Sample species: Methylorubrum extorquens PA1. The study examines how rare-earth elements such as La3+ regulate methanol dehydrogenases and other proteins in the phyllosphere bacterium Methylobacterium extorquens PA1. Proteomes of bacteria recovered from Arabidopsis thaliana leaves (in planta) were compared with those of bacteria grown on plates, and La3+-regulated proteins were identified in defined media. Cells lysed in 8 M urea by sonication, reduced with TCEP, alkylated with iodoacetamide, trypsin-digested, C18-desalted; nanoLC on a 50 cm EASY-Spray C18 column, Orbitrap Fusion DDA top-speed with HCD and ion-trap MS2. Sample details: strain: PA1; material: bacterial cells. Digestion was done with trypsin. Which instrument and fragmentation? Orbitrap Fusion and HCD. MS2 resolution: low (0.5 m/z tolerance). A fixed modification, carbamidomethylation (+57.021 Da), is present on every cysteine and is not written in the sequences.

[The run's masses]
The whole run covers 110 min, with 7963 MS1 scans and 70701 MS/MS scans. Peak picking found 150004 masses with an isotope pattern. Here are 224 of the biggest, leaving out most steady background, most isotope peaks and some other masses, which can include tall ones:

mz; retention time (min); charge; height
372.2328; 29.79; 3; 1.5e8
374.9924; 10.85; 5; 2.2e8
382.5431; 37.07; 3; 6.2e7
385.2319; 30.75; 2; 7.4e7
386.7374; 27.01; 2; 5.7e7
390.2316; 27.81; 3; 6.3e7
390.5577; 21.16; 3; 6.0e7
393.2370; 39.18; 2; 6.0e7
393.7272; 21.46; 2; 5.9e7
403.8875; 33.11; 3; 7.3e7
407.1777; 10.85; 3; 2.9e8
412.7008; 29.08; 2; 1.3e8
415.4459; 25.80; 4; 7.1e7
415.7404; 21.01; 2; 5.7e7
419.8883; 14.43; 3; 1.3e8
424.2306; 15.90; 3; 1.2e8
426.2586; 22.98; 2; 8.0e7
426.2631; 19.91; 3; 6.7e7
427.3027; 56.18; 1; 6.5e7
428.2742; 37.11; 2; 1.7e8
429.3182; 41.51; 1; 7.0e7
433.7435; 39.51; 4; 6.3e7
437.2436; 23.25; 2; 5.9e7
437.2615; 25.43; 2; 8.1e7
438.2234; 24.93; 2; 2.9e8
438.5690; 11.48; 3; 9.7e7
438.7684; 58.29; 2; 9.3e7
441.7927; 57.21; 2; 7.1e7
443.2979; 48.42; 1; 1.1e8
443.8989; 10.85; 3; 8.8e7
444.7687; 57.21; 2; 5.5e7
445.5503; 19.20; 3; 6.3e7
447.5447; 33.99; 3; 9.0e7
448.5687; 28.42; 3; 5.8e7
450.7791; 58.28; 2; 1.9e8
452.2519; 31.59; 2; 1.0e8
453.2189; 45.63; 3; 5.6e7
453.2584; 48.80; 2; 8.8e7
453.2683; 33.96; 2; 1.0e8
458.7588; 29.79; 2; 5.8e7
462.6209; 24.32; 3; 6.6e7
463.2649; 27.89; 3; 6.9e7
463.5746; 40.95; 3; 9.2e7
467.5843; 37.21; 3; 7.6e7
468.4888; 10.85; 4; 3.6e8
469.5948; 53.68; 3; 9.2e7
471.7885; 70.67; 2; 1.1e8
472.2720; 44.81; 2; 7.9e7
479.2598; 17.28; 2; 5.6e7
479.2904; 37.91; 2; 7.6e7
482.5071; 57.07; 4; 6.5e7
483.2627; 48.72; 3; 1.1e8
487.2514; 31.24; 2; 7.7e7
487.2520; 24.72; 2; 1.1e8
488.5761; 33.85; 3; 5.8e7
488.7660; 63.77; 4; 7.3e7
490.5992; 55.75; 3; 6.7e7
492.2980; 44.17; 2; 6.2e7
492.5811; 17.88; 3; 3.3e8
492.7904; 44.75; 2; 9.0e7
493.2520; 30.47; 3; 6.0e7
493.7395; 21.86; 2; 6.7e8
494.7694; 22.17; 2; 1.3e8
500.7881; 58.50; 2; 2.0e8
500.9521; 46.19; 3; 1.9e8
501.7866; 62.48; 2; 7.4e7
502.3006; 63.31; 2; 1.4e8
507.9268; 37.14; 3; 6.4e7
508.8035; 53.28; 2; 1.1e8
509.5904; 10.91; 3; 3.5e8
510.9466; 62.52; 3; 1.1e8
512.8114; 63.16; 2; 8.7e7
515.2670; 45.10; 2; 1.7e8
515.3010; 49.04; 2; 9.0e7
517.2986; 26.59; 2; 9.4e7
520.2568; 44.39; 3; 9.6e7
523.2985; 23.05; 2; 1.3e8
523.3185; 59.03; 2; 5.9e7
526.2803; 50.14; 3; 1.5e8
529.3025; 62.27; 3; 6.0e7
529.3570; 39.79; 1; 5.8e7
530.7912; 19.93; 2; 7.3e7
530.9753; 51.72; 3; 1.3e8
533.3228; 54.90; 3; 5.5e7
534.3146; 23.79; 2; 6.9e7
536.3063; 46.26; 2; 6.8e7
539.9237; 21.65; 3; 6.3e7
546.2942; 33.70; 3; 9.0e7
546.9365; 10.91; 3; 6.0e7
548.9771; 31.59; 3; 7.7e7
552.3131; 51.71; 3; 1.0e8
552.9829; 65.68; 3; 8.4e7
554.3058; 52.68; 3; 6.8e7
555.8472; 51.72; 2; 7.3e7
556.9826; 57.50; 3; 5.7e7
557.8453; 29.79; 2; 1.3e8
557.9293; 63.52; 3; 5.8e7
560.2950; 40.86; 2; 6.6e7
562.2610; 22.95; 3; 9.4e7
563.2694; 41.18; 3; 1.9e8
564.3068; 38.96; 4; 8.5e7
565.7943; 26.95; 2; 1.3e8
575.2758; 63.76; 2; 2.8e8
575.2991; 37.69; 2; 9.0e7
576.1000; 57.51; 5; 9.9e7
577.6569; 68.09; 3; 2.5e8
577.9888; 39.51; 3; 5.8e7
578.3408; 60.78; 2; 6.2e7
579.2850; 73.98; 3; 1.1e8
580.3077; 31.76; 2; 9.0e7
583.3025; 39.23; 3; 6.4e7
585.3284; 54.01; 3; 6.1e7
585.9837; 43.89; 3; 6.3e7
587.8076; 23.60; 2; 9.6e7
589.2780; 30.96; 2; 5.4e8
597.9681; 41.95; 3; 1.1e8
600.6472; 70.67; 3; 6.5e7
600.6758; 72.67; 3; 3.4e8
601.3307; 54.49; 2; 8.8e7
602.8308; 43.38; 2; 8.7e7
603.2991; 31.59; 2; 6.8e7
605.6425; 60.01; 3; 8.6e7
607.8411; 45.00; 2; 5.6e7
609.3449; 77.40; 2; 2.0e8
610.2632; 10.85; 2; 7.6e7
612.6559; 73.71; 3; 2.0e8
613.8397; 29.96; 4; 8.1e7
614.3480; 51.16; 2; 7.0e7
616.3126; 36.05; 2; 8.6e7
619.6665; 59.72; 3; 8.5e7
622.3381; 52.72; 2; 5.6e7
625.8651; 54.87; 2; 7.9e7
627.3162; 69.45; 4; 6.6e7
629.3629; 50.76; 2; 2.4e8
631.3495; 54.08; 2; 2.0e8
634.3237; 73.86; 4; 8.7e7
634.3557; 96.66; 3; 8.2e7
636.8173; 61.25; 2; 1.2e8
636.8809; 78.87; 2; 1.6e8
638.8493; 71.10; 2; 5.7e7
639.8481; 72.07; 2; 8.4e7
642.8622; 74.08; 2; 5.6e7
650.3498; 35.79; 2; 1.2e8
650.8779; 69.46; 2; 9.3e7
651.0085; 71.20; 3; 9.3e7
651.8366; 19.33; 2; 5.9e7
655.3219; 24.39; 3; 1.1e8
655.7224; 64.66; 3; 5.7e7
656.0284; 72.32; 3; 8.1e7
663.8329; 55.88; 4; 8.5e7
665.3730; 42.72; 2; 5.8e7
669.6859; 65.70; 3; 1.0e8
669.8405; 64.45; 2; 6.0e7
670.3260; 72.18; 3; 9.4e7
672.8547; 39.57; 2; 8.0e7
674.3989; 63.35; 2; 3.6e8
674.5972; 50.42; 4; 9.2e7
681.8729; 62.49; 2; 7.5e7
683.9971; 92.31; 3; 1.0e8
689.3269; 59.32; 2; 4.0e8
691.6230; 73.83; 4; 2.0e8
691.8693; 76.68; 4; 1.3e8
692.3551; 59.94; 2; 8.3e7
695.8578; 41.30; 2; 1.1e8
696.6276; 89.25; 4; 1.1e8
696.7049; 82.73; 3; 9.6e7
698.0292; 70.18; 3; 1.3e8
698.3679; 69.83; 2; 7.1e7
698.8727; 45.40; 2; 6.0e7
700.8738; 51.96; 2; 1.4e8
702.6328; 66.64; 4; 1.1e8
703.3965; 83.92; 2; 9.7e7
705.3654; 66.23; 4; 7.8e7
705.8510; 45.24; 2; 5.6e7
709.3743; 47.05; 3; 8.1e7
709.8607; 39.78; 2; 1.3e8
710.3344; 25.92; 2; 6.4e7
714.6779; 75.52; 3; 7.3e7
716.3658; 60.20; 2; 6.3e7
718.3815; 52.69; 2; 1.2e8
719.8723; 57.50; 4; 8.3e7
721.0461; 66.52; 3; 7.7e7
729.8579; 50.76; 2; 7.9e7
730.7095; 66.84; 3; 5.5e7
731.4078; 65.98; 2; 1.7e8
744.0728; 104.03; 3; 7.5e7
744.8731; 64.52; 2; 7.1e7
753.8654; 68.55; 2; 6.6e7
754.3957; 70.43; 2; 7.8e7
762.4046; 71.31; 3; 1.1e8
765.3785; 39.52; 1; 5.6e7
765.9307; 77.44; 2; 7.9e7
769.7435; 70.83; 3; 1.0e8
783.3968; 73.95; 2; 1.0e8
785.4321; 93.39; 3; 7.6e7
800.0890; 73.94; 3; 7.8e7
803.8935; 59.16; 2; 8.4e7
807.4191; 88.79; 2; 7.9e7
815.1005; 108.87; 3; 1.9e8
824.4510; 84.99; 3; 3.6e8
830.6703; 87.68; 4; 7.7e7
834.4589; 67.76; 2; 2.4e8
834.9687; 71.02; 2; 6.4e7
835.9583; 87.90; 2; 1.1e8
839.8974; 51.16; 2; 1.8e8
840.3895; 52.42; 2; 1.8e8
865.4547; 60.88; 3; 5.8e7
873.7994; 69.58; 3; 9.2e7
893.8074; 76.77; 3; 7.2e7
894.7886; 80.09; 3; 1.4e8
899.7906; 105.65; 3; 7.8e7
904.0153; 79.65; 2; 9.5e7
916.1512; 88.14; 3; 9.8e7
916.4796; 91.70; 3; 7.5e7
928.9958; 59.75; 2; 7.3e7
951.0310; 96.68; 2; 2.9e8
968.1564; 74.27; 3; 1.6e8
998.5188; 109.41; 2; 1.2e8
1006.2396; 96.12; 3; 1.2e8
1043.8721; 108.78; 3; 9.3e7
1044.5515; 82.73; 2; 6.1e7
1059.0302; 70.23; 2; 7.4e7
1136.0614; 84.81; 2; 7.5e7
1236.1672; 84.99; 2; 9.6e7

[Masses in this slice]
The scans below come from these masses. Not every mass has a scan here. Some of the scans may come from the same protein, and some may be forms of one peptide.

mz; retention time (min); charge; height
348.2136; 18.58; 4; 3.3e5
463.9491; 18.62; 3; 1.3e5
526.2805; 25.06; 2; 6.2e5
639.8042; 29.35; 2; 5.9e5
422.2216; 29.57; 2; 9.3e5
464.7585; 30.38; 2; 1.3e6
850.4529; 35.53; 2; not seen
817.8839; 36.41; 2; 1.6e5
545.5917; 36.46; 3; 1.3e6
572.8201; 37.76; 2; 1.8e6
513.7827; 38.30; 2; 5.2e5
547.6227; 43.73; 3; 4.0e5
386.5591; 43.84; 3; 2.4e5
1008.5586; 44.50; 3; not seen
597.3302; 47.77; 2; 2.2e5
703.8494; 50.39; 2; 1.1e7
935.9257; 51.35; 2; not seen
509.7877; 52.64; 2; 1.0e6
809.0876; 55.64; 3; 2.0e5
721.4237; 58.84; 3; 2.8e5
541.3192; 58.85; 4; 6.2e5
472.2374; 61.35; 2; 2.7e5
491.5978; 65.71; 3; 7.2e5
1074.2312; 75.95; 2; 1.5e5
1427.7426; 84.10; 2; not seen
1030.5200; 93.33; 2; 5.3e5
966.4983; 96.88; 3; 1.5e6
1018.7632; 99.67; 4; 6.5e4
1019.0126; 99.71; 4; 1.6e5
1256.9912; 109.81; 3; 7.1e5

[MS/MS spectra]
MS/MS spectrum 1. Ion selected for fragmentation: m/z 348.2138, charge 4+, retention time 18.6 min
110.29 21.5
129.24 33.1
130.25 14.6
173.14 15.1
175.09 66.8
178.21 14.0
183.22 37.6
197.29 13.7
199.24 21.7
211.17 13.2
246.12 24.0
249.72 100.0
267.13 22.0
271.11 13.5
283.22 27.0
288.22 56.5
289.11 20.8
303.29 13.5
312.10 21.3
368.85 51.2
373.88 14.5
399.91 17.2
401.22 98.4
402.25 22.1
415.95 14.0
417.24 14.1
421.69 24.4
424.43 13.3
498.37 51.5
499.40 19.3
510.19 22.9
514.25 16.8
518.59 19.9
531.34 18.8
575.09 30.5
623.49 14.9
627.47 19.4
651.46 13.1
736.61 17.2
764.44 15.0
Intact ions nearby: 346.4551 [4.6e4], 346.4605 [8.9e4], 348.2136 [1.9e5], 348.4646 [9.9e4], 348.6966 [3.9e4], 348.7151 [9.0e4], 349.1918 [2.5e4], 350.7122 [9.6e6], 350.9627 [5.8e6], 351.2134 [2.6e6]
Candidate peptides: {"KLIERDHPLIR": 0.99}
From: YcaO-like family protein (KEC54_15110, A0AAX3WAH0, Methylorubrum extorquens)
Fragment annotation: y4^2 249.72, y3 401.22, y1 175.09, y2 288.22, y4 498.37, y9^2 575.09, y3+i 402.25, immonium H 110.29, y8^2 518.59, y4+i 499.40, b3^2 178.21, y2-17 271.11

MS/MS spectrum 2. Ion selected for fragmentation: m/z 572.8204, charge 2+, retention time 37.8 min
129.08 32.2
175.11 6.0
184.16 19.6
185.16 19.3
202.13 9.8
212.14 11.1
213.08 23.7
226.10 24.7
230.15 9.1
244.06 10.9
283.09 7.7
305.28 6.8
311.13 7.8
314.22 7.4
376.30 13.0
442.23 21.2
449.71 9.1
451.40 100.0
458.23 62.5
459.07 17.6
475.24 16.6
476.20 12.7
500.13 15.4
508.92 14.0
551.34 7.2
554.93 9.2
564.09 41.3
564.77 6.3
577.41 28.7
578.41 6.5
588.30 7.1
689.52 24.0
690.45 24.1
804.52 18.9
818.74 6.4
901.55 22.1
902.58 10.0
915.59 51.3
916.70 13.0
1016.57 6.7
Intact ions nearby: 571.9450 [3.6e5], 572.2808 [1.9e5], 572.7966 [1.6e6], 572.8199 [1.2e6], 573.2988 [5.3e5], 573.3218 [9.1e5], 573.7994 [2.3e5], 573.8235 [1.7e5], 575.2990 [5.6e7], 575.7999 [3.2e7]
Candidate peptides: {"QTPQITTSLR": 0.99}
From: Peptidase (TK0001_5385, A0A2N9AXB6, Methylorubrum extorquens)
Fragment annotation: y8^2 458.23, y8 915.59, precursor-18^2 564.09, y5 577.41, y6 690.45, b2-17 213.08, y9^2 508.92, y8+i 916.70, b2-18 212.14, a2 202.13, b2 230.15, b5-17 551.34, y9 1016.57, y5+i 578.41, y7 818.74, y1 175.11

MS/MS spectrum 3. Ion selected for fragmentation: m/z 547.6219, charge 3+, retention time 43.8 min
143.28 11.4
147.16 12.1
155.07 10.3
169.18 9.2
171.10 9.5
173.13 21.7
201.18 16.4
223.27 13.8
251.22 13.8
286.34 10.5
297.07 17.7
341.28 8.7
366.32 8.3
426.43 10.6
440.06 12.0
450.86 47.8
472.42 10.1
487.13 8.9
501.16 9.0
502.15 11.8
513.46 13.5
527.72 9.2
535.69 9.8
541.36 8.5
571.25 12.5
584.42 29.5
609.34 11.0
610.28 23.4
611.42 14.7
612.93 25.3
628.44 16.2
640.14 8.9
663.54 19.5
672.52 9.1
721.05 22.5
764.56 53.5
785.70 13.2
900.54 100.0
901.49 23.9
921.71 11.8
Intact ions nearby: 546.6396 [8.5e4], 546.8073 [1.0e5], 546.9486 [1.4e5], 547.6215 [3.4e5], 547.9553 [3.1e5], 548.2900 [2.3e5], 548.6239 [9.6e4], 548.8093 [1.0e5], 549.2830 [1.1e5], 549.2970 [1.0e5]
Candidate peptides: {"ISDTGPGIPEELREK": 0.99}
From: histidine kinase (KEC54_15900, A0A1P8QT96, Methylorubrum extorquens)
Fragment annotation: y7 900.54, y14^2 764.56, y7^2 450.86, y10^2 584.42, y11^2 612.93, y7+i 901.49, y13^2 721.05, a2 173.13, y12^2 663.54, b2 201.18, b7 628.44, b6 571.25, y1 147.16

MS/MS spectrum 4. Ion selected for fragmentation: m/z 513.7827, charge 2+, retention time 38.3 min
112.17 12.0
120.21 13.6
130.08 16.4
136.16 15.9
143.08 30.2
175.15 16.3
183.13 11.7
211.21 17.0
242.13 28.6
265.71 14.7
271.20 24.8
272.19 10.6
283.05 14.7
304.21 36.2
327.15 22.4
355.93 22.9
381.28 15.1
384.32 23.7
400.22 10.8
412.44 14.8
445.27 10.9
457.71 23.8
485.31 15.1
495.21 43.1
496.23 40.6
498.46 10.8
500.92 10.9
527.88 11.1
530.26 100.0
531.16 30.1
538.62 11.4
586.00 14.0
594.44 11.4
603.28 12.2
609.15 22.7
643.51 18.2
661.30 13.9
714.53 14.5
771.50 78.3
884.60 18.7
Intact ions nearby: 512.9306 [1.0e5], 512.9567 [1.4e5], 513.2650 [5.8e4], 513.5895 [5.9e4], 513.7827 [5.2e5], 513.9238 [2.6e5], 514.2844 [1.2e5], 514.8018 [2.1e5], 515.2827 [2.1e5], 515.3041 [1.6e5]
Candidate peptides: {"AALGAIPEER": 0.99}
From: Metal ABC transporter substrate-binding protein (KEC54_16070, A0AAX3W9K9, Methylorubrum extorquens)
Fragment annotation: y4 530.26, y7 771.50, y2 304.21, b2 143.08, y4+i 531.16, b5 384.32, y8 884.60, y5 643.51, y1 175.15, y6 714.53, b7 594.44

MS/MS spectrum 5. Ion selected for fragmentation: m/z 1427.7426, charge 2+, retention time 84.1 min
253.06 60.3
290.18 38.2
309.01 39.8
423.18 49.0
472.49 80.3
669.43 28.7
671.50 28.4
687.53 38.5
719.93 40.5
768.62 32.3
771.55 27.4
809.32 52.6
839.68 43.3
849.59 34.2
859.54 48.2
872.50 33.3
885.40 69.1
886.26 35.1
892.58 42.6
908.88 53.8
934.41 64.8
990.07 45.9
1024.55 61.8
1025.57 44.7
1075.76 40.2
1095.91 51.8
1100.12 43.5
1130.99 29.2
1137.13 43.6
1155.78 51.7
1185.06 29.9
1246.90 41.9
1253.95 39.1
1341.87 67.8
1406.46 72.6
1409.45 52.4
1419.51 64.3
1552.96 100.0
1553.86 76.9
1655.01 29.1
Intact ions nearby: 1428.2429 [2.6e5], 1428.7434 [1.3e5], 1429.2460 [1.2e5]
Candidate peptides: {"GLHDYTVVTGTGTPDGGAPPYQVVALLR": 0.60}
From: Uncharacterized protein (TK0001_3166, A0A2N9AR11, Methylorubrum extorquens), if the peptide is right
Fragment annotation: y15 1552.96, y4 472.49, y15+i 1553.86, b8 885.40, y10 1155.78, b4 423.18, b6 687.53, b3-18 290.18, b8+i 886.26, b6-18 669.43

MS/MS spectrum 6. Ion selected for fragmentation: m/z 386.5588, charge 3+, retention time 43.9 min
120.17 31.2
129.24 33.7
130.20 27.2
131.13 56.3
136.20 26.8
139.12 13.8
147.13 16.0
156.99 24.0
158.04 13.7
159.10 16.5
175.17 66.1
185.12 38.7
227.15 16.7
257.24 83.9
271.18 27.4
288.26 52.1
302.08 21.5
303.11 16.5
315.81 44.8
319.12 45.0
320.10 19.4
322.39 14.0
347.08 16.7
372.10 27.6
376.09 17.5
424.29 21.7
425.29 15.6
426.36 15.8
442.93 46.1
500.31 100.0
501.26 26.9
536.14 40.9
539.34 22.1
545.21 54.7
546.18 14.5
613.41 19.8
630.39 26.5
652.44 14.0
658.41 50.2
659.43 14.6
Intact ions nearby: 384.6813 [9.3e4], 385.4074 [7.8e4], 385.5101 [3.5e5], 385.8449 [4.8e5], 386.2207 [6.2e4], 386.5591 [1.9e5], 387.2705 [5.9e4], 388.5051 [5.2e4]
Candidate peptides: {"SADRDLLVLR": 0.99}
From: histidine kinase (KEC54_15900, A0A1P8QT96, Methylorubrum extorquens)
Fragment annotation: y4 or y8^2 500.31, y1 175.17, a2 131.13, b5 545.21, y2 288.26, b6 658.41, y7^2 442.93, y9^2 536.14, y2-17 271.18, y5 613.41, b2 159.10, b6+i 659.43, b5+i 546.18

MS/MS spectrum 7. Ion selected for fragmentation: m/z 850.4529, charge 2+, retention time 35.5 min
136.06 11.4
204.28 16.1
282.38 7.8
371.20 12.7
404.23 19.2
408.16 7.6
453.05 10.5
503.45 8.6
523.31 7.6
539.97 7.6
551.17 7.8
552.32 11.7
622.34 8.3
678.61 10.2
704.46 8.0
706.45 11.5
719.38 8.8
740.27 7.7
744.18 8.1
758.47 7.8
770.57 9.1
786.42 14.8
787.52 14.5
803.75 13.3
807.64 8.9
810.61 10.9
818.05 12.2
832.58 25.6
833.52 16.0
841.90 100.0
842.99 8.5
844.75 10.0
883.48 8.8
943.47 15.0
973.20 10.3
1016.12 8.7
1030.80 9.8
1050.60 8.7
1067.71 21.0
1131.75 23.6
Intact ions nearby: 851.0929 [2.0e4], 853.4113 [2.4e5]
Candidate peptides: {"QGIGNVTGNDKLVAEGK": 0.99}
From: CsbD family protein (KEC54_01740, A0AAX3WIZ9, Methylorubrum extorquens)
Fragment annotation: precursor-18^2 841.90, y11 1131.75, b11-17 1067.71, y4 404.23, y2 204.28, b6-17 552.32, y10 1030.80, y5 503.45, b3-17 282.38, b6-18 551.17

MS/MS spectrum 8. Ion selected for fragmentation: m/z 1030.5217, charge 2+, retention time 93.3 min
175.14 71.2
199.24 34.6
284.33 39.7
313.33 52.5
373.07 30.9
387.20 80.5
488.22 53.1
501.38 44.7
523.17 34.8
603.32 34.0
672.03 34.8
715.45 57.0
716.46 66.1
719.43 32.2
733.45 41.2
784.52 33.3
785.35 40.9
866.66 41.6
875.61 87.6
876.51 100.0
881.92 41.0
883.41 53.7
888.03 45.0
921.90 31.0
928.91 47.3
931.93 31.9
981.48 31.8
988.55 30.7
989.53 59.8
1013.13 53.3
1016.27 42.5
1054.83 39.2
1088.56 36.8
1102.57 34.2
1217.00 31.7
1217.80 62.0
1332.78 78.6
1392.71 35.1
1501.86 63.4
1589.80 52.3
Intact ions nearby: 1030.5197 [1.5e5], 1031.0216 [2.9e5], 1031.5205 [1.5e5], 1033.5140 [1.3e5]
Candidate peptides: {"ISTGISGLDEVLCGGLTPDR": 0.90}
From: non-specific serine/threonine protein kinase (TK0001_0273, A0A2N9AHP1, Methylorubrum extorquens)
Fragment annotation: y8 875.61, y3 387.20, y1 175.14, y14 1501.86, y7 715.45, y4 488.22, y9 988.55

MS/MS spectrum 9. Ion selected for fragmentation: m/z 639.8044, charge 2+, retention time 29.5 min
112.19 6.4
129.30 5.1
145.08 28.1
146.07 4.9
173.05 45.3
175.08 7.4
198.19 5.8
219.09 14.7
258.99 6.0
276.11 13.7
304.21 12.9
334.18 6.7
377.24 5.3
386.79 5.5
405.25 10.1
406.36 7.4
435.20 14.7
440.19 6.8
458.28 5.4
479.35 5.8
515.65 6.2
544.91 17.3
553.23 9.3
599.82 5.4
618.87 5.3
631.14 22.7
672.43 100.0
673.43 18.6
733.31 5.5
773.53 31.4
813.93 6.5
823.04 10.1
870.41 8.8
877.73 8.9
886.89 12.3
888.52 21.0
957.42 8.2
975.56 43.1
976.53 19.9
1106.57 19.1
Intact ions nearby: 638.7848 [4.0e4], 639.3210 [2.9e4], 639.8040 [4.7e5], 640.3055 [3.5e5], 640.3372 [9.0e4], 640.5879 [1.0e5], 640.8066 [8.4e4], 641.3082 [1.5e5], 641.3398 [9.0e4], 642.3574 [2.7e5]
Candidate peptides: {"TAMSDTPAVETR": 0.99}
From: ATPase (KEC54_03560, A0AAX3WGT6, Methylorubrum extorquens)
Fragment annotation: y6 672.43, b2 173.05, y9 975.56, y7 773.53, a2 145.08, precursor-18^2 631.14, y8 888.52, y9+i 976.53, y10 1106.57, y6+i 673.43, y10-18^2 544.91, a3 or y2 276.11, b3 304.21, y3 405.25, y8-18 870.41, y1 175.08, y9-18^2 479.35

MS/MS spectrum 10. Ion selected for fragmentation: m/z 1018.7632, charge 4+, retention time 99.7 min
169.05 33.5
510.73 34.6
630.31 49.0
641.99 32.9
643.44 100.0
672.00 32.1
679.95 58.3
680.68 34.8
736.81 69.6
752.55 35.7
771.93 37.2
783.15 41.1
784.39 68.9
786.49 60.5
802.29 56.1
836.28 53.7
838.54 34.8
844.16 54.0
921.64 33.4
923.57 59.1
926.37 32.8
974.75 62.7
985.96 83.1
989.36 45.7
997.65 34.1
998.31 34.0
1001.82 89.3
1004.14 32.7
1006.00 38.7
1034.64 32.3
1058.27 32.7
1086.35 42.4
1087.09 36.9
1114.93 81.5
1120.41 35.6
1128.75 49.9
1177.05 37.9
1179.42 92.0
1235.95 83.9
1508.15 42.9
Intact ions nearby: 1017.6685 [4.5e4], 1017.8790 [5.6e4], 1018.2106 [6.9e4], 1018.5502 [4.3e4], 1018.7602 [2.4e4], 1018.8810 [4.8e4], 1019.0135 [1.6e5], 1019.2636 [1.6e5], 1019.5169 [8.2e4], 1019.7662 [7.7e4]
Candidate peptides: {"AHLAMNGDLPVGVTILIEGAEENGSQGLPEWVEANRER": 0.90}
From: Peptidase (TK0001_5385, A0A2N9AXB6, Methylorubrum extorquens)
Fragment annotation: y10^2 643.44, y21^2 1179.42, y22^2 1235.95, y20^2 1114.93, y21^3 786.49, b9 923.57, b16^2 802.29, y19^2 1086.35, b10^2 510.73, y16^2 921.64

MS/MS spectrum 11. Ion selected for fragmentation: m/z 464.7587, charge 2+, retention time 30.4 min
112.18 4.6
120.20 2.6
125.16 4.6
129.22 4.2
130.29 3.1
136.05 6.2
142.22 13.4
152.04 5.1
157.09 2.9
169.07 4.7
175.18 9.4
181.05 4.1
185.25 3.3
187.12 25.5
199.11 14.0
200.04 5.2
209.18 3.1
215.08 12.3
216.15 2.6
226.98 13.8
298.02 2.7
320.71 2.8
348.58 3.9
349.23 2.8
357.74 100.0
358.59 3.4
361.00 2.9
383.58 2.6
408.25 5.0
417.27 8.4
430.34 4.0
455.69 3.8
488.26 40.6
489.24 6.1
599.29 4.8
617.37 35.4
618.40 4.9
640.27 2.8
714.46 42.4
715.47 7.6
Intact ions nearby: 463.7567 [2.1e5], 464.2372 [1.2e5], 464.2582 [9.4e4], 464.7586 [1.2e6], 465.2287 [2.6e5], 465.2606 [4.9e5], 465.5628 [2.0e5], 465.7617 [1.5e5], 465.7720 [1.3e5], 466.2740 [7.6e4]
Candidate peptides: {"LTPEAIER": 0.99}
From: YcaO-like family protein (KEC54_15110, A0AAX3WAH0, Methylorubrum extorquens)
Fragment annotation: y6^2 357.74, y6 714.46, y4 488.26, y5 617.37, a2 187.12, b2 215.08, y1 175.18, y3 417.27, y6+i 715.47, y4+i 489.24, y7^2 408.25, y5+i 618.40, y5-18 599.29, y1-18 157.09

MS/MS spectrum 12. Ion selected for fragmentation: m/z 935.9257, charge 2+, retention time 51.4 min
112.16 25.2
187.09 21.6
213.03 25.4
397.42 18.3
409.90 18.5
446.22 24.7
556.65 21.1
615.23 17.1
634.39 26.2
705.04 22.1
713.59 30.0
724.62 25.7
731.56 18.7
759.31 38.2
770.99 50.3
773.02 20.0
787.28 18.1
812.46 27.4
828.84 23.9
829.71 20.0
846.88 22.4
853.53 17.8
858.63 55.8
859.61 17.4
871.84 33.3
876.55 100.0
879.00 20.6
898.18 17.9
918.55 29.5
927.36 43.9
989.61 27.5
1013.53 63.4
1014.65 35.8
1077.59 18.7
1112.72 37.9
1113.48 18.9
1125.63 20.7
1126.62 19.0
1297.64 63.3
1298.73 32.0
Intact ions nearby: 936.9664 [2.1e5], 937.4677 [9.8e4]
Candidate peptides: {"GASDDKGQVMTFVEACR": 0.99}
From: Peptidase (TK0001_5385, A0A2N9AXB6, Methylorubrum extorquens)
Fragment annotation: y8 1013.53, y11 1297.64, b9 858.63, y13^2 770.99, precursor-18^2 927.36, b8 759.31, y9 1112.72, y8+i 1014.65, y15^2 871.84, y11+i 1298.73, y12^2 713.59, b10 989.61, y5 634.39, b5 446.22, y14^2 828.84, b9+i 859.61

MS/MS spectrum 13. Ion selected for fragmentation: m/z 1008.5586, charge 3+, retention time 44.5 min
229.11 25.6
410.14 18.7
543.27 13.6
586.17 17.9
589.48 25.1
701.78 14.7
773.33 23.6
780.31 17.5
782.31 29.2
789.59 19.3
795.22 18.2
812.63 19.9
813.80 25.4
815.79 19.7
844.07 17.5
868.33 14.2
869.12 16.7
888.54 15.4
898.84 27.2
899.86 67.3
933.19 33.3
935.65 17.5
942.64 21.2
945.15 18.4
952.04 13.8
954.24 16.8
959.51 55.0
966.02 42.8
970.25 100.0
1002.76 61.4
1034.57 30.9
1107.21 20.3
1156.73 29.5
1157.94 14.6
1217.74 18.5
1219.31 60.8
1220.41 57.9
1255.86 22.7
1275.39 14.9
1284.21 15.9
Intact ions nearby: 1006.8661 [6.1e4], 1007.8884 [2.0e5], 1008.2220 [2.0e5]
Candidate peptides: none found

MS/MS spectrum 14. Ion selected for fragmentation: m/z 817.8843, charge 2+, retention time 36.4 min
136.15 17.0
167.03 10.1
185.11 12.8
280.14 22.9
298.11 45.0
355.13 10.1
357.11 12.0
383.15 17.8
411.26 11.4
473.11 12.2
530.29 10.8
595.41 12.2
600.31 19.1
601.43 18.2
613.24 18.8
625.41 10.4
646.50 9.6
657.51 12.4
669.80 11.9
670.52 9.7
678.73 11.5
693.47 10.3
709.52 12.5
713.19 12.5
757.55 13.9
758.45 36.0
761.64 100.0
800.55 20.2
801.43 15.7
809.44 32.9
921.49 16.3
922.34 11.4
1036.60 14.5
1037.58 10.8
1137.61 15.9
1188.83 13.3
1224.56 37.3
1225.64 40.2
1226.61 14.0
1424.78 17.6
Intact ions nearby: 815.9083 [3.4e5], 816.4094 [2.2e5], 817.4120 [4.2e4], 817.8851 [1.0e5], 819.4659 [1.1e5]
Candidate peptides: {"IPSISTDSAYAGHCR": 0.99}
From: Peptidase (TK0001_5385, A0A2N9AXB6, Methylorubrum extorquens)
Fragment annotation: y14^2 761.64, b3 298.11, y11 1224.56, b3-18 280.14, y5 600.31, y11^2 613.24, y13 1424.78, immonium Y 136.15, y8 921.49, y10 1137.61, y9 1036.60, y13^2 713.19, y8+i 922.34, b4 411.26, y9+i 1037.58

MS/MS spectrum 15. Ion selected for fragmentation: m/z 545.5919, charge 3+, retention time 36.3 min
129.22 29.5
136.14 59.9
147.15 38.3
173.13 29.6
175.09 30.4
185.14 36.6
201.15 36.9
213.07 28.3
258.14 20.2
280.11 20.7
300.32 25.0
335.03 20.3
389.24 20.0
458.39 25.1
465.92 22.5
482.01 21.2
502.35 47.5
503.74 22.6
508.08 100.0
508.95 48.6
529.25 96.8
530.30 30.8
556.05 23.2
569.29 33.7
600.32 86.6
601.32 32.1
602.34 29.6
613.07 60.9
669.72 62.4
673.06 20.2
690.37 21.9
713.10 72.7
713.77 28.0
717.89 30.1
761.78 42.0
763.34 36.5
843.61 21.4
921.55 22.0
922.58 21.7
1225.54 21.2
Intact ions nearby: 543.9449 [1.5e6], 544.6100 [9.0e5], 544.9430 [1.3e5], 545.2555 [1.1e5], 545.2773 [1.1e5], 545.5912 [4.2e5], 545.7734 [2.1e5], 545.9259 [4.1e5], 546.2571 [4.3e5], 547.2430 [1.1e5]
Same neutral mass as scan 14, at another charge and at about the same time. The peaks in common include scan 14's y5, y8, y11^2, y13^2 and y14^2.
Candidate peptides: {"IPSISTDSAYAGHCR": 0.99}
From: Peptidase (TK0001_5385, A0A2N9AXB6, Methylorubrum extorquens)
Fragment annotation: y14^3 508.08, y4 529.25, y5 600.32, y13^2 713.10, y12^2 669.72, y11^2 613.07, immonium Y 136.14, y14^2 761.78, y6 763.34, y10^2 569.29, y5+i 601.32, y4+i 530.30, y1 175.09, b6^2 300.32, y8 921.55, b3-18 280.11, y2 335.03

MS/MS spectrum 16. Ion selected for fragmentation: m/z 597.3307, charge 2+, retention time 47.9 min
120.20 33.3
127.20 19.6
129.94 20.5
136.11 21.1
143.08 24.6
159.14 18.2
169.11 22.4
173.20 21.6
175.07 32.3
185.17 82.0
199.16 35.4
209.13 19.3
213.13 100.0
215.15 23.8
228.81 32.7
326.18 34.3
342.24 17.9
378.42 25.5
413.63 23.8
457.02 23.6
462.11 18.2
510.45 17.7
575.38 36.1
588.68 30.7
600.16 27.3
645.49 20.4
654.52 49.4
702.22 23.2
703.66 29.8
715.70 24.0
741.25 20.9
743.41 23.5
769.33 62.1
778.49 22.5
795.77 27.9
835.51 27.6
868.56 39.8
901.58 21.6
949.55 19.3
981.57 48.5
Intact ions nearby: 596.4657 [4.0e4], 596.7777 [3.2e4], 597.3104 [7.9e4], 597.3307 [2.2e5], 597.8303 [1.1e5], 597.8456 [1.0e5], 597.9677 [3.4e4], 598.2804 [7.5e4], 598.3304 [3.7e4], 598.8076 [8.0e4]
Candidate peptides: {"VLIVDGSATYR": 0.99}
From: histidine kinase (KEC54_15900, A0A1P8QT96, Methylorubrum extorquens)
Fragment annotation: b2 213.13, a2 185.17, y7 769.33, y9 981.57, y8 868.56, b3 326.18, y1 175.07, precursor-18^2 588.68, immonium Y 136.11

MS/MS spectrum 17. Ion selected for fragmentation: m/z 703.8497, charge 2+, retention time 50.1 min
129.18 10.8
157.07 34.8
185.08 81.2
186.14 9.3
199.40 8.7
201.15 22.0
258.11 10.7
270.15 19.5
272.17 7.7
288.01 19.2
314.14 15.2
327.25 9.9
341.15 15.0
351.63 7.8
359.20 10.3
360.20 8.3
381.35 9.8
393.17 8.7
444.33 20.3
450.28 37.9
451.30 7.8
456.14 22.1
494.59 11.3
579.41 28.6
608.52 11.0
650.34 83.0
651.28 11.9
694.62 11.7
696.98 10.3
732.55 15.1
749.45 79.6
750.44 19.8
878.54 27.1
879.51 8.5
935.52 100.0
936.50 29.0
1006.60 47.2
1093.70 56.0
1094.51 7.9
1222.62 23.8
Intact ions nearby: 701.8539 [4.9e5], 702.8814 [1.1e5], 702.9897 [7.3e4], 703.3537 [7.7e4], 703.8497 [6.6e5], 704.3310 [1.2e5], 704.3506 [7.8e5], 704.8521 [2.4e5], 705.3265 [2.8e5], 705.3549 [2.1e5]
Candidate peptides: unassigned

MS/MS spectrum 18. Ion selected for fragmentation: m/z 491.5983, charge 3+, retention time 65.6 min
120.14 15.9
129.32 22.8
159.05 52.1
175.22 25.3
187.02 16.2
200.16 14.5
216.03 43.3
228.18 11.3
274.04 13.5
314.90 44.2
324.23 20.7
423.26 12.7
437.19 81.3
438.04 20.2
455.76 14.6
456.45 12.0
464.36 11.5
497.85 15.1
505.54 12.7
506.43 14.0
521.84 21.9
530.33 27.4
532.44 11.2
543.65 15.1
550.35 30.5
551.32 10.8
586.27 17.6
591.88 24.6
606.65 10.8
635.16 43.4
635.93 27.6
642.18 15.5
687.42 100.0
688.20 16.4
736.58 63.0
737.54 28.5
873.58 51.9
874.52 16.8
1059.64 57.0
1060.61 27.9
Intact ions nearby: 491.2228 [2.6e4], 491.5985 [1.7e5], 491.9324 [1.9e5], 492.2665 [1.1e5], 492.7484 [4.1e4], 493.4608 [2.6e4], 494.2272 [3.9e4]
Candidate peptides: {"VSQVWHWIYVR": 0.99}
From: Dual-specificity RNA methyltransferase RlmN (rlmN, A9W383, Methylorubrum extorquens)
Fragment annotation: y10^2 687.42, y3 or y6^2 437.19, y5 736.58, y7 1059.64, immonium W 159.05, y6 873.58, y4 550.35, y7+i 1060.61, y7^2 530.33, y1 175.22, y6+i 874.52, b2 187.02, y2 274.04, y4-18 532.44, y4+i 551.32

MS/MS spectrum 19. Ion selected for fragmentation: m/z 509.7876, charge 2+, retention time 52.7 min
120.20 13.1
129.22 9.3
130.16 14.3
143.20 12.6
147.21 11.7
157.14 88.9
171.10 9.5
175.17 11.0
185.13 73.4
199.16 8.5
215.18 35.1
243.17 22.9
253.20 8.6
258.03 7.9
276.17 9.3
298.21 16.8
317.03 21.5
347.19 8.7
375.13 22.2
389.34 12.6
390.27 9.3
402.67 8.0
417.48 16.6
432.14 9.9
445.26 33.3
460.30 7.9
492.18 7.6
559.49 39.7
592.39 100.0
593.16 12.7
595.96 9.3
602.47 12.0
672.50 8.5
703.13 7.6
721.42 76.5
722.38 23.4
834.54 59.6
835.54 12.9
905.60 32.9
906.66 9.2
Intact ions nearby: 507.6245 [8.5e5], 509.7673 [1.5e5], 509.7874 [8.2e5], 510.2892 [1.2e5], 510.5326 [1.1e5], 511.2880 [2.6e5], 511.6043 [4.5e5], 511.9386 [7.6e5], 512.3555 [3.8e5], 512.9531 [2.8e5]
Candidate peptides: {"ALLEFQAAR": 0.99}
From: YcaO-like family protein (KEC54_15110, A0AAX3WAH0, Methylorubrum extorquens)
Fragment annotation: y5 592.39, a2 or y1-18 157.14, y6 721.42, b2 185.13, y7 834.54, y4 445.26, y6+i 722.38, b3 298.21, immonium F 120.20, y7+i 835.54, y1 175.17

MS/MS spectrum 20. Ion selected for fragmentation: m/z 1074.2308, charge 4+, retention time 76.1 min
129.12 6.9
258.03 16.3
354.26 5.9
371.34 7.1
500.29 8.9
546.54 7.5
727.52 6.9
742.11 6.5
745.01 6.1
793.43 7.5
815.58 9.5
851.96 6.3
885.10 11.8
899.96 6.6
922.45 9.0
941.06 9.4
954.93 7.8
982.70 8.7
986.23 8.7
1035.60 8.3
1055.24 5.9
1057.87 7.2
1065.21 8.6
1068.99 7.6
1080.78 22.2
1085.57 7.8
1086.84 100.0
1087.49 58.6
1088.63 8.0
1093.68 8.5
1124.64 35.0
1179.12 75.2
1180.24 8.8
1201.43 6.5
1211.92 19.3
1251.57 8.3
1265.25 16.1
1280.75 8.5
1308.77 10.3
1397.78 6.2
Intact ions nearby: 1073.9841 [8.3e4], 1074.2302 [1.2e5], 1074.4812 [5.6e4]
Candidate peptides: {"GAEIECVYIPGDDRGTLCVSSQVGCTLTCSFCHTGTQR with an M+2 precursor": 0.60}
From: Dual-specificity RNA methyltransferase RlmN (rlmN, A9W383, Methylorubrum extorquens), if the peptide is right
Fragment annotation: y29^3 1086.84, y30^3 1124.64, y29-18^3 1080.78, y32^3 1211.92, b3 258.03, y33^3 1265.25, b8 922.45, b5 500.29, y9 1093.68, b9 1035.60, b4 371.34, b2 129.12, b4-17 354.26

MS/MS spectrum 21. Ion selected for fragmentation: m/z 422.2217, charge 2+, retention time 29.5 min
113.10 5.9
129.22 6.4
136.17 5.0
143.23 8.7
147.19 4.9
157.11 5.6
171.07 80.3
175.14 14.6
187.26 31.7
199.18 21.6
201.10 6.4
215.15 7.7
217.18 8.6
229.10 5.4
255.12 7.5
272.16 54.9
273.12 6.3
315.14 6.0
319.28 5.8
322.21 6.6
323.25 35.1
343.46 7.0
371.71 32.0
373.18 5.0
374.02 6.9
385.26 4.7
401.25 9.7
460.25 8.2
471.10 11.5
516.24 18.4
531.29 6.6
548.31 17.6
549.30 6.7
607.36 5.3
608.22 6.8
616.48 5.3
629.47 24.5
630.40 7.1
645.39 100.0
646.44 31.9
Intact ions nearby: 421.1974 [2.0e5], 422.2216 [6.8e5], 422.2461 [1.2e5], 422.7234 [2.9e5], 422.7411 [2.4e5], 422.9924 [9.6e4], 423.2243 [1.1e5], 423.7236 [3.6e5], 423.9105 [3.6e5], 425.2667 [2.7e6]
Candidate peptides: {"TPPFEPR": 0.99}
From: Peptidase (TK0001_5385, A0A2N9AXB6, Methylorubrum extorquens)
Fragment annotation: y5 645.39, a2 171.07, y2 272.16, y5^2 323.25, y6^2 371.71, y5+i 646.44, b2 199.18, y4 548.31, y1 175.14, y3 401.25, y2-17 255.12, y4+i 549.30, y4-17 531.29, y1-18 157.11

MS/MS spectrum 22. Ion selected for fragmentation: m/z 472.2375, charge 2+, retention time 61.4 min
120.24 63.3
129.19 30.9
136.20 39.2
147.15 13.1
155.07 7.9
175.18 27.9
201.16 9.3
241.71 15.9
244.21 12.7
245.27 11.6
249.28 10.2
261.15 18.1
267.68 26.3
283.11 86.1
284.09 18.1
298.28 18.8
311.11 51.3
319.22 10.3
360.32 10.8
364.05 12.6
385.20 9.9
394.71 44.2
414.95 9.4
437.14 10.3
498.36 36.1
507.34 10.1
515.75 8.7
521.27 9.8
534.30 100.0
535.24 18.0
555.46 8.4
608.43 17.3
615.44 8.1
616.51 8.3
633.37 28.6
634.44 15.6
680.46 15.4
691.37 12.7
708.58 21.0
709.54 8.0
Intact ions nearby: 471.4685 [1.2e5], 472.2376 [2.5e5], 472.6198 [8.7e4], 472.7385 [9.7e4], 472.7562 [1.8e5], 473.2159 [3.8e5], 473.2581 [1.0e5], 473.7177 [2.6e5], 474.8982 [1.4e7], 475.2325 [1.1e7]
Candidate peptides: {"FYVPFDR": 0.95}
From: N-formylglutamate amidohydrolase (KEC54_15445, A0AAX3W927, Methylorubrum extorquens)
Fragment annotation: y4 534.30, a2 283.11, b2 311.11, immonium Y 136.20, y5 633.37, y1 175.18, y4^2 267.68, y4+i 535.24, y5+i 634.44, y3 437.14, b4 507.34

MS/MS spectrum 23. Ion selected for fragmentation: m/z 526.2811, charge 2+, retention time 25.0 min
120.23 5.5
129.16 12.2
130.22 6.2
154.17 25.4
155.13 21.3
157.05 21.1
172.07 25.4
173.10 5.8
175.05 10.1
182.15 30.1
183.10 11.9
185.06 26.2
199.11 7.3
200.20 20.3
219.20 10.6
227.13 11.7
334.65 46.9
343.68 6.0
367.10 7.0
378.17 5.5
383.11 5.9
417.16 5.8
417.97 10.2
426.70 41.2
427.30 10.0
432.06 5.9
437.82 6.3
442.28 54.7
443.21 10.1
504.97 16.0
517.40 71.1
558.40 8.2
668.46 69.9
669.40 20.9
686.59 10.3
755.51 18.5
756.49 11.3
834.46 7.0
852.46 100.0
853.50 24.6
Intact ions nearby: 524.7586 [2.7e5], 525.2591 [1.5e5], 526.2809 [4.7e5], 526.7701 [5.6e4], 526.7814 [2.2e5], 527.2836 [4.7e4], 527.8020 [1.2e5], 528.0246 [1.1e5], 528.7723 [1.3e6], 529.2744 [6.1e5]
Candidate peptides: {"QAPSPEPGLR": 0.99}
From: ATPase (KEC54_03560, A0AAX3WGT6, Methylorubrum extorquens)
Fragment annotation: y8 852.46, precursor-18^2 517.40, y6 668.46, y4 442.28, y6^2 334.65, y8^2 426.70, b2-18 182.15, a2 172.07, y8+i 853.50, y6+i 669.40, b2 200.20, y7 755.51, y7+i 756.49, y8-18^2 417.97, y4+i 443.21, y1 175.05, y8-18 834.46, b4-17 367.10, y7^2 378.17

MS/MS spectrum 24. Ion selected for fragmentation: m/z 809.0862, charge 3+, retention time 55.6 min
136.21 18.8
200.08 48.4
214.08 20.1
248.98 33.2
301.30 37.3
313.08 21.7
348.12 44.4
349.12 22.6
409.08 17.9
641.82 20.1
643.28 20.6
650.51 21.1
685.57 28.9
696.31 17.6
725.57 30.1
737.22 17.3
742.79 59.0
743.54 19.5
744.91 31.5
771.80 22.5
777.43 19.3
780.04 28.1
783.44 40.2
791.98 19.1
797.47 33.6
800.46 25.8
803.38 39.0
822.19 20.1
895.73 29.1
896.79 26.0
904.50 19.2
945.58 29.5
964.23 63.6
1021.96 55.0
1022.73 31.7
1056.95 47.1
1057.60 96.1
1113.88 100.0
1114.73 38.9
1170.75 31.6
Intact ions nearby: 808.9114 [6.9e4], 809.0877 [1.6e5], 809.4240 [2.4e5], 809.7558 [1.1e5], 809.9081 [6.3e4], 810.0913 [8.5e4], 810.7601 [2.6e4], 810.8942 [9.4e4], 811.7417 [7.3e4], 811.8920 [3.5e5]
Candidate peptides: {"AQLADHFTLERPEVVTEQVSR": 0.99}
From: Dual-specificity RNA methyltransferase RlmN (rlmN, A9W383, Methylorubrum extorquens)
Fragment annotation: y19^2 1113.88, y16^2 964.23, y19^3 742.79, y17^2 1021.96, b2 200.08, y18^2 1056.95, b7 783.44, precursor-18^3 803.38, y15^2 or b16-18^2 895.73, y7-18 800.46, y13^2 771.80, b3 313.08, y11^2 650.51, y16^3 643.28, y14^2 822.19, b16^2 904.50

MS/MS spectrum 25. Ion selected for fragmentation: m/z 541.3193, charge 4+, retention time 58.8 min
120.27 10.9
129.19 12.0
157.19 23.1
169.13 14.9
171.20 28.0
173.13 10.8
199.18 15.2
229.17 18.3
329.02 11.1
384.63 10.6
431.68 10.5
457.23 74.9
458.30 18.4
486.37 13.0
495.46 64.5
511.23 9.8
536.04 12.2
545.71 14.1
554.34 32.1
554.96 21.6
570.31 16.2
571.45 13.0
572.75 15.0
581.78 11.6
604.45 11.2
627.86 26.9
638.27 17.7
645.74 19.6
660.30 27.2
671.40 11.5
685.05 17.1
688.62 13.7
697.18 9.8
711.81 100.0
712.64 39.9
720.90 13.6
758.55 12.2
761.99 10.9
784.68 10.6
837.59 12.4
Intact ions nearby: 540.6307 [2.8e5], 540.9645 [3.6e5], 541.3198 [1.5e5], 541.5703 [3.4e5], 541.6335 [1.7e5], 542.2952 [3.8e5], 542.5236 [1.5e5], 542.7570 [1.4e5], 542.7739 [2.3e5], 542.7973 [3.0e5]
Candidate peptides: {"ALPAIEKAPEVTALSTLPGRK": 0.99}
From: Dual-specificity RNA methyltransferase RlmN (rlmN, A9W383, Methylorubrum extorquens)
Fragment annotation: y4 457.23, y19^3 660.30, a2 157.19, y4+i 458.30, y4^2 229.17, y13^2 685.05, y5 570.31, y14^2 720.90, y7 758.55, y1-18 129.19, y6 671.40, y15^2 784.68, b10^2 511.23

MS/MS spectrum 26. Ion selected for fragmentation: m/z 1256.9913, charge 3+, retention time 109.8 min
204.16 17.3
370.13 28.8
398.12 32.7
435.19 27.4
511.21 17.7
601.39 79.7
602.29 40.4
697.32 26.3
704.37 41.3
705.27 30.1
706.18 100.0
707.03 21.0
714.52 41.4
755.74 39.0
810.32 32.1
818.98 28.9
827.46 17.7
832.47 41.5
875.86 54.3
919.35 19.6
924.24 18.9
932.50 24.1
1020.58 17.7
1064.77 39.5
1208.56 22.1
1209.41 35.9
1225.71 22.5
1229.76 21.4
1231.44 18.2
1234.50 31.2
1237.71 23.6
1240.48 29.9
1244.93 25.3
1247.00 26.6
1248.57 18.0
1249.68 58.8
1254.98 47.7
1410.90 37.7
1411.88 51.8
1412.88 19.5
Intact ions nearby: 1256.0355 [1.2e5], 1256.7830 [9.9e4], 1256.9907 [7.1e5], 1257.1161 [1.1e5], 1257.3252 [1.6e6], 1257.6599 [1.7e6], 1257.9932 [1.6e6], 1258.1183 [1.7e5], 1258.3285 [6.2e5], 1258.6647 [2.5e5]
Candidate peptides: {"ATFDPTAQSTGSDELDLLLGGGLVPGTNTLLLGPSGVGK": 0.90}
From: non-specific serine/threonine protein kinase (TK0001_0273, A0A2N9AHP1, Methylorubrum extorquens)
Fragment annotation: y15^2 706.18, y7 601.39, b8 832.47, y8 714.52, b7 704.37, y7+i 602.29, y16^2 755.74, y15 1410.90, b16^2 818.98, b4 435.19, b9 919.35, y9 827.46, b10 1020.58, y2 204.16

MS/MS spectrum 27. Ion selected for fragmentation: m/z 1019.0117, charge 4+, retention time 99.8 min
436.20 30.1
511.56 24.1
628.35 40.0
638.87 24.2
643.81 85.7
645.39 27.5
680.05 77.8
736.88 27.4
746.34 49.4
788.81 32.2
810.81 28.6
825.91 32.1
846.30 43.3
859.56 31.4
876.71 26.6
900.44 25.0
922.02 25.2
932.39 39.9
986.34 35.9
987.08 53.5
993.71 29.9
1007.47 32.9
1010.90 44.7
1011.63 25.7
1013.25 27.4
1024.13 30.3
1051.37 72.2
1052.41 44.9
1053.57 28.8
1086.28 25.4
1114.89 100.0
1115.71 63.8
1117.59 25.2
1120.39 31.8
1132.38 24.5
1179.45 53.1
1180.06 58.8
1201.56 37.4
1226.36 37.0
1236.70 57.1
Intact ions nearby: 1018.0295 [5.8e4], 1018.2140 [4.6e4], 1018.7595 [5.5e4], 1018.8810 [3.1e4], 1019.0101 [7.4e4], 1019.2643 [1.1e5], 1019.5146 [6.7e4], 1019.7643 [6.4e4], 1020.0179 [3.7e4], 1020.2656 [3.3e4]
Candidate peptides: {"AHLAMNGDLPVGVTILIEGAEEN[+0.9840]GSQGLPEWVEANRER": 0.30, "AHLAMNGDLPVGVTILIEGAEENGSQGLPEWVEAN[+0.9840]RER": 0.25}
From: Peptidase (TK0001_5385, A0A2N9AXB6, Methylorubrum extorquens), if the peptide is right
Fragment annotation under the best match: y20^2 1114.89, b20^2 987.08, y21^2 1179.45, y5 645.39, y19^2 1086.28, y16^2 922.02

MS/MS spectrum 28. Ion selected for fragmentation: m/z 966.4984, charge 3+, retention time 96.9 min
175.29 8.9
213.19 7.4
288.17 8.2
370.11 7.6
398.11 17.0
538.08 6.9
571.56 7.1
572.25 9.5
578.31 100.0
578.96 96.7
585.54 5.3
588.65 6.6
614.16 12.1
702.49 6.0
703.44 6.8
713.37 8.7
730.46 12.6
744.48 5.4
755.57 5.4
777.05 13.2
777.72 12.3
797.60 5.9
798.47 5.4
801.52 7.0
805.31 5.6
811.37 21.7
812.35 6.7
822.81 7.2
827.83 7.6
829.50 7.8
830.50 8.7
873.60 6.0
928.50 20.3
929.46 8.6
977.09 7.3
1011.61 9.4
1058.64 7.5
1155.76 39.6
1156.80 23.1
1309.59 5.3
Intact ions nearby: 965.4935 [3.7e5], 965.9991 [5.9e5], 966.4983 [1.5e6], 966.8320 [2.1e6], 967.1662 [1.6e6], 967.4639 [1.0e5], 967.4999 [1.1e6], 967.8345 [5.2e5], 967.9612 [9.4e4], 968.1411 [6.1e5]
Candidate peptides: {"[+43.0058]-GLHDYTVVTGTGTPDGGAPPYQVVALLR": 0.30}
From: Uncharacterized protein (TK0001_3166, A0A2N9AR11, Methylorubrum extorquens), if the peptide is right
Fragment annotation: y10^2 578.31, y10 1155.76, y10+i 1156.80, b7-18 811.37, b8 928.50, y15^2 777.05, b6 730.46, y11^2 614.16, b9-18 1011.61, y1 175.29, b8+i 929.46, y2 288.17, b7 829.50, y5 571.56, a7 801.52, b7-18+i 812.35

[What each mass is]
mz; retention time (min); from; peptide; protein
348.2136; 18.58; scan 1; KLIERDHPLIR; YcaO-like family protein (A0AAX3WAH0)
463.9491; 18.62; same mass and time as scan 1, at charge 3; KLIERDHPLIR; YcaO-like family protein (A0AAX3WAH0)
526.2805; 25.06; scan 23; QAPSPEPGLR; ATPase (A0AAX3WGT6)
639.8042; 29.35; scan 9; TAMSDTPAVETR; ATPase (A0AAX3WGT6)
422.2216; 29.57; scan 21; TPPFEPR; Peptidase (A0A2N9AXB6)
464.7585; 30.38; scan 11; LTPEAIER; YcaO-like family protein (A0AAX3WAH0)
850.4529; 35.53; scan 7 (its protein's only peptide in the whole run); QGIGNVTGNDKLVAEGK; CsbD family protein (A0AAX3WIZ9) (rests on one peptide)
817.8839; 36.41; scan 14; IPSISTDSAYAGHCR; Peptidase (A0A2N9AXB6)
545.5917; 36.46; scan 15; IPSISTDSAYAGHCR; Peptidase (A0A2N9AXB6)
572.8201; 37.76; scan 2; QTPQITTSLR; Peptidase (A0A2N9AXB6)
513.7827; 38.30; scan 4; AALGAIPEER; Metal ABC transporter substrate-binding protein (A0AAX3W9K9)
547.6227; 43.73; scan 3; ISDTGPGIPEELREK; histidine kinase (A0A1P8QT96)
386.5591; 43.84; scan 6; SADRDLLVLR; histidine kinase (A0A1P8QT96)
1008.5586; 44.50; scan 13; no label; -
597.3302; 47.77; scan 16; VLIVDGSATYR; histidine kinase (A0A1P8QT96)
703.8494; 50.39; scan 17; no label; -
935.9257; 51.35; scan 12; GASDDKGQVMTFVEACR; Peptidase (A0A2N9AXB6)
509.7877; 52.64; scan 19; ALLEFQAAR; YcaO-like family protein (A0AAX3WAH0)
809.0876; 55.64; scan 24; AQLADHFTLERPEVVTEQVSR; rlmN
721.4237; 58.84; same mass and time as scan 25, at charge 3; ALPAIEKAPEVTALSTLPGRK; rlmN
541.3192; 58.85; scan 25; ALPAIEKAPEVTALSTLPGRK; rlmN
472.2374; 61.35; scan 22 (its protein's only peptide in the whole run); FYVPFDR; N-formylglutamate amidohydrolase (A0AAX3W927) (rests on one peptide)
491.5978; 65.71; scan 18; VSQVWHWIYVR; rlmN
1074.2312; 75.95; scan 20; GAEIECVYIPGDDRGTLCVSSQVGCTLTCSFCHTGTQR with an M+2 precursor (uncertain); rlmN, if the peptide is right
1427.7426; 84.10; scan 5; GLHDYTVVTGTGTPDGGAPPYQVVALLR (uncertain); Uncharacterized protein (A0A2N9AR11), if the peptide is right
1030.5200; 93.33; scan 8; ISTGISGLDEVLCGGLTPDR; non-specific serine/threonine protein kinase (A0A2N9AHP1)
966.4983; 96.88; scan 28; [+43.0058]-GLHDYTVVTGTGTPDGGAPPYQVVALLR (only a guess); Uncharacterized protein (A0A2N9AR11), if the peptide is right
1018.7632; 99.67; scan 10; AHLAMNGDLPVGVTILIEGAEENGSQGLPEWVEANRER; Peptidase (A0A2N9AXB6)
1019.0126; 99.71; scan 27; AHLAMNGDLPVGVTILIEGAEEN[+0.9840]GSQGLPEWVEANRER (only a guess); Peptidase (A0A2N9AXB6), if the peptide is right
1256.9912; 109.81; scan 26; ATFDPTAQSTGSDELDLLLGGGLVPGTNTLLLGPSGVGK; non-specific serine/threonine protein kinase (A0A2N9AHP1)

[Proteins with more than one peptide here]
- Scans 1, 11 and 19: 3 peptides of YcaO-like family protein (KEC54_15110, A0AAX3WAH0, Methylorubrum extorquens). These scans cover residues 314-322, 462-472 and 485-492 of its 539 residues.
- Scans 2, 10, 12, 14, 15 and 21: 5 peptides of Peptidase (TK0001_5385, A0A2N9AXB6, Methylorubrum extorquens). These scans cover residues 29-43, 102-108, 122-176 and 193-202 of its 461 residues. Scan 27 may belong here too.
- Scans 3, 6 and 16: 3 peptides of histidine kinase (KEC54_15900, A0A1P8QT96, Methylorubrum extorquens). These scans cover residues 118-127, 153-163 and 507-521 of its 577 residues.
- Scans 8 and 26: 2 peptides of non-specific serine/threonine protein kinase (TK0001_0273, A0A2N9AHP1, Methylorubrum extorquens). These scans cover residues 18-37 and 251-289 of its 508 residues.
- Scans 9 and 23: 2 peptides of ATPase (KEC54_03560, A0AAX3WGT6, Methylorubrum extorquens). These scans cover residues 21-30 and 47-58 of its 168 residues.
- Scans 18, 24 and 25: 3 peptides of Dual-specificity RNA methyltransferase RlmN (rlmN, A9W383, Methylorubrum extorquens). These scans cover residues 15-35, 64-74 and 91-111 of its 425 residues. Scan 20 may belong here too.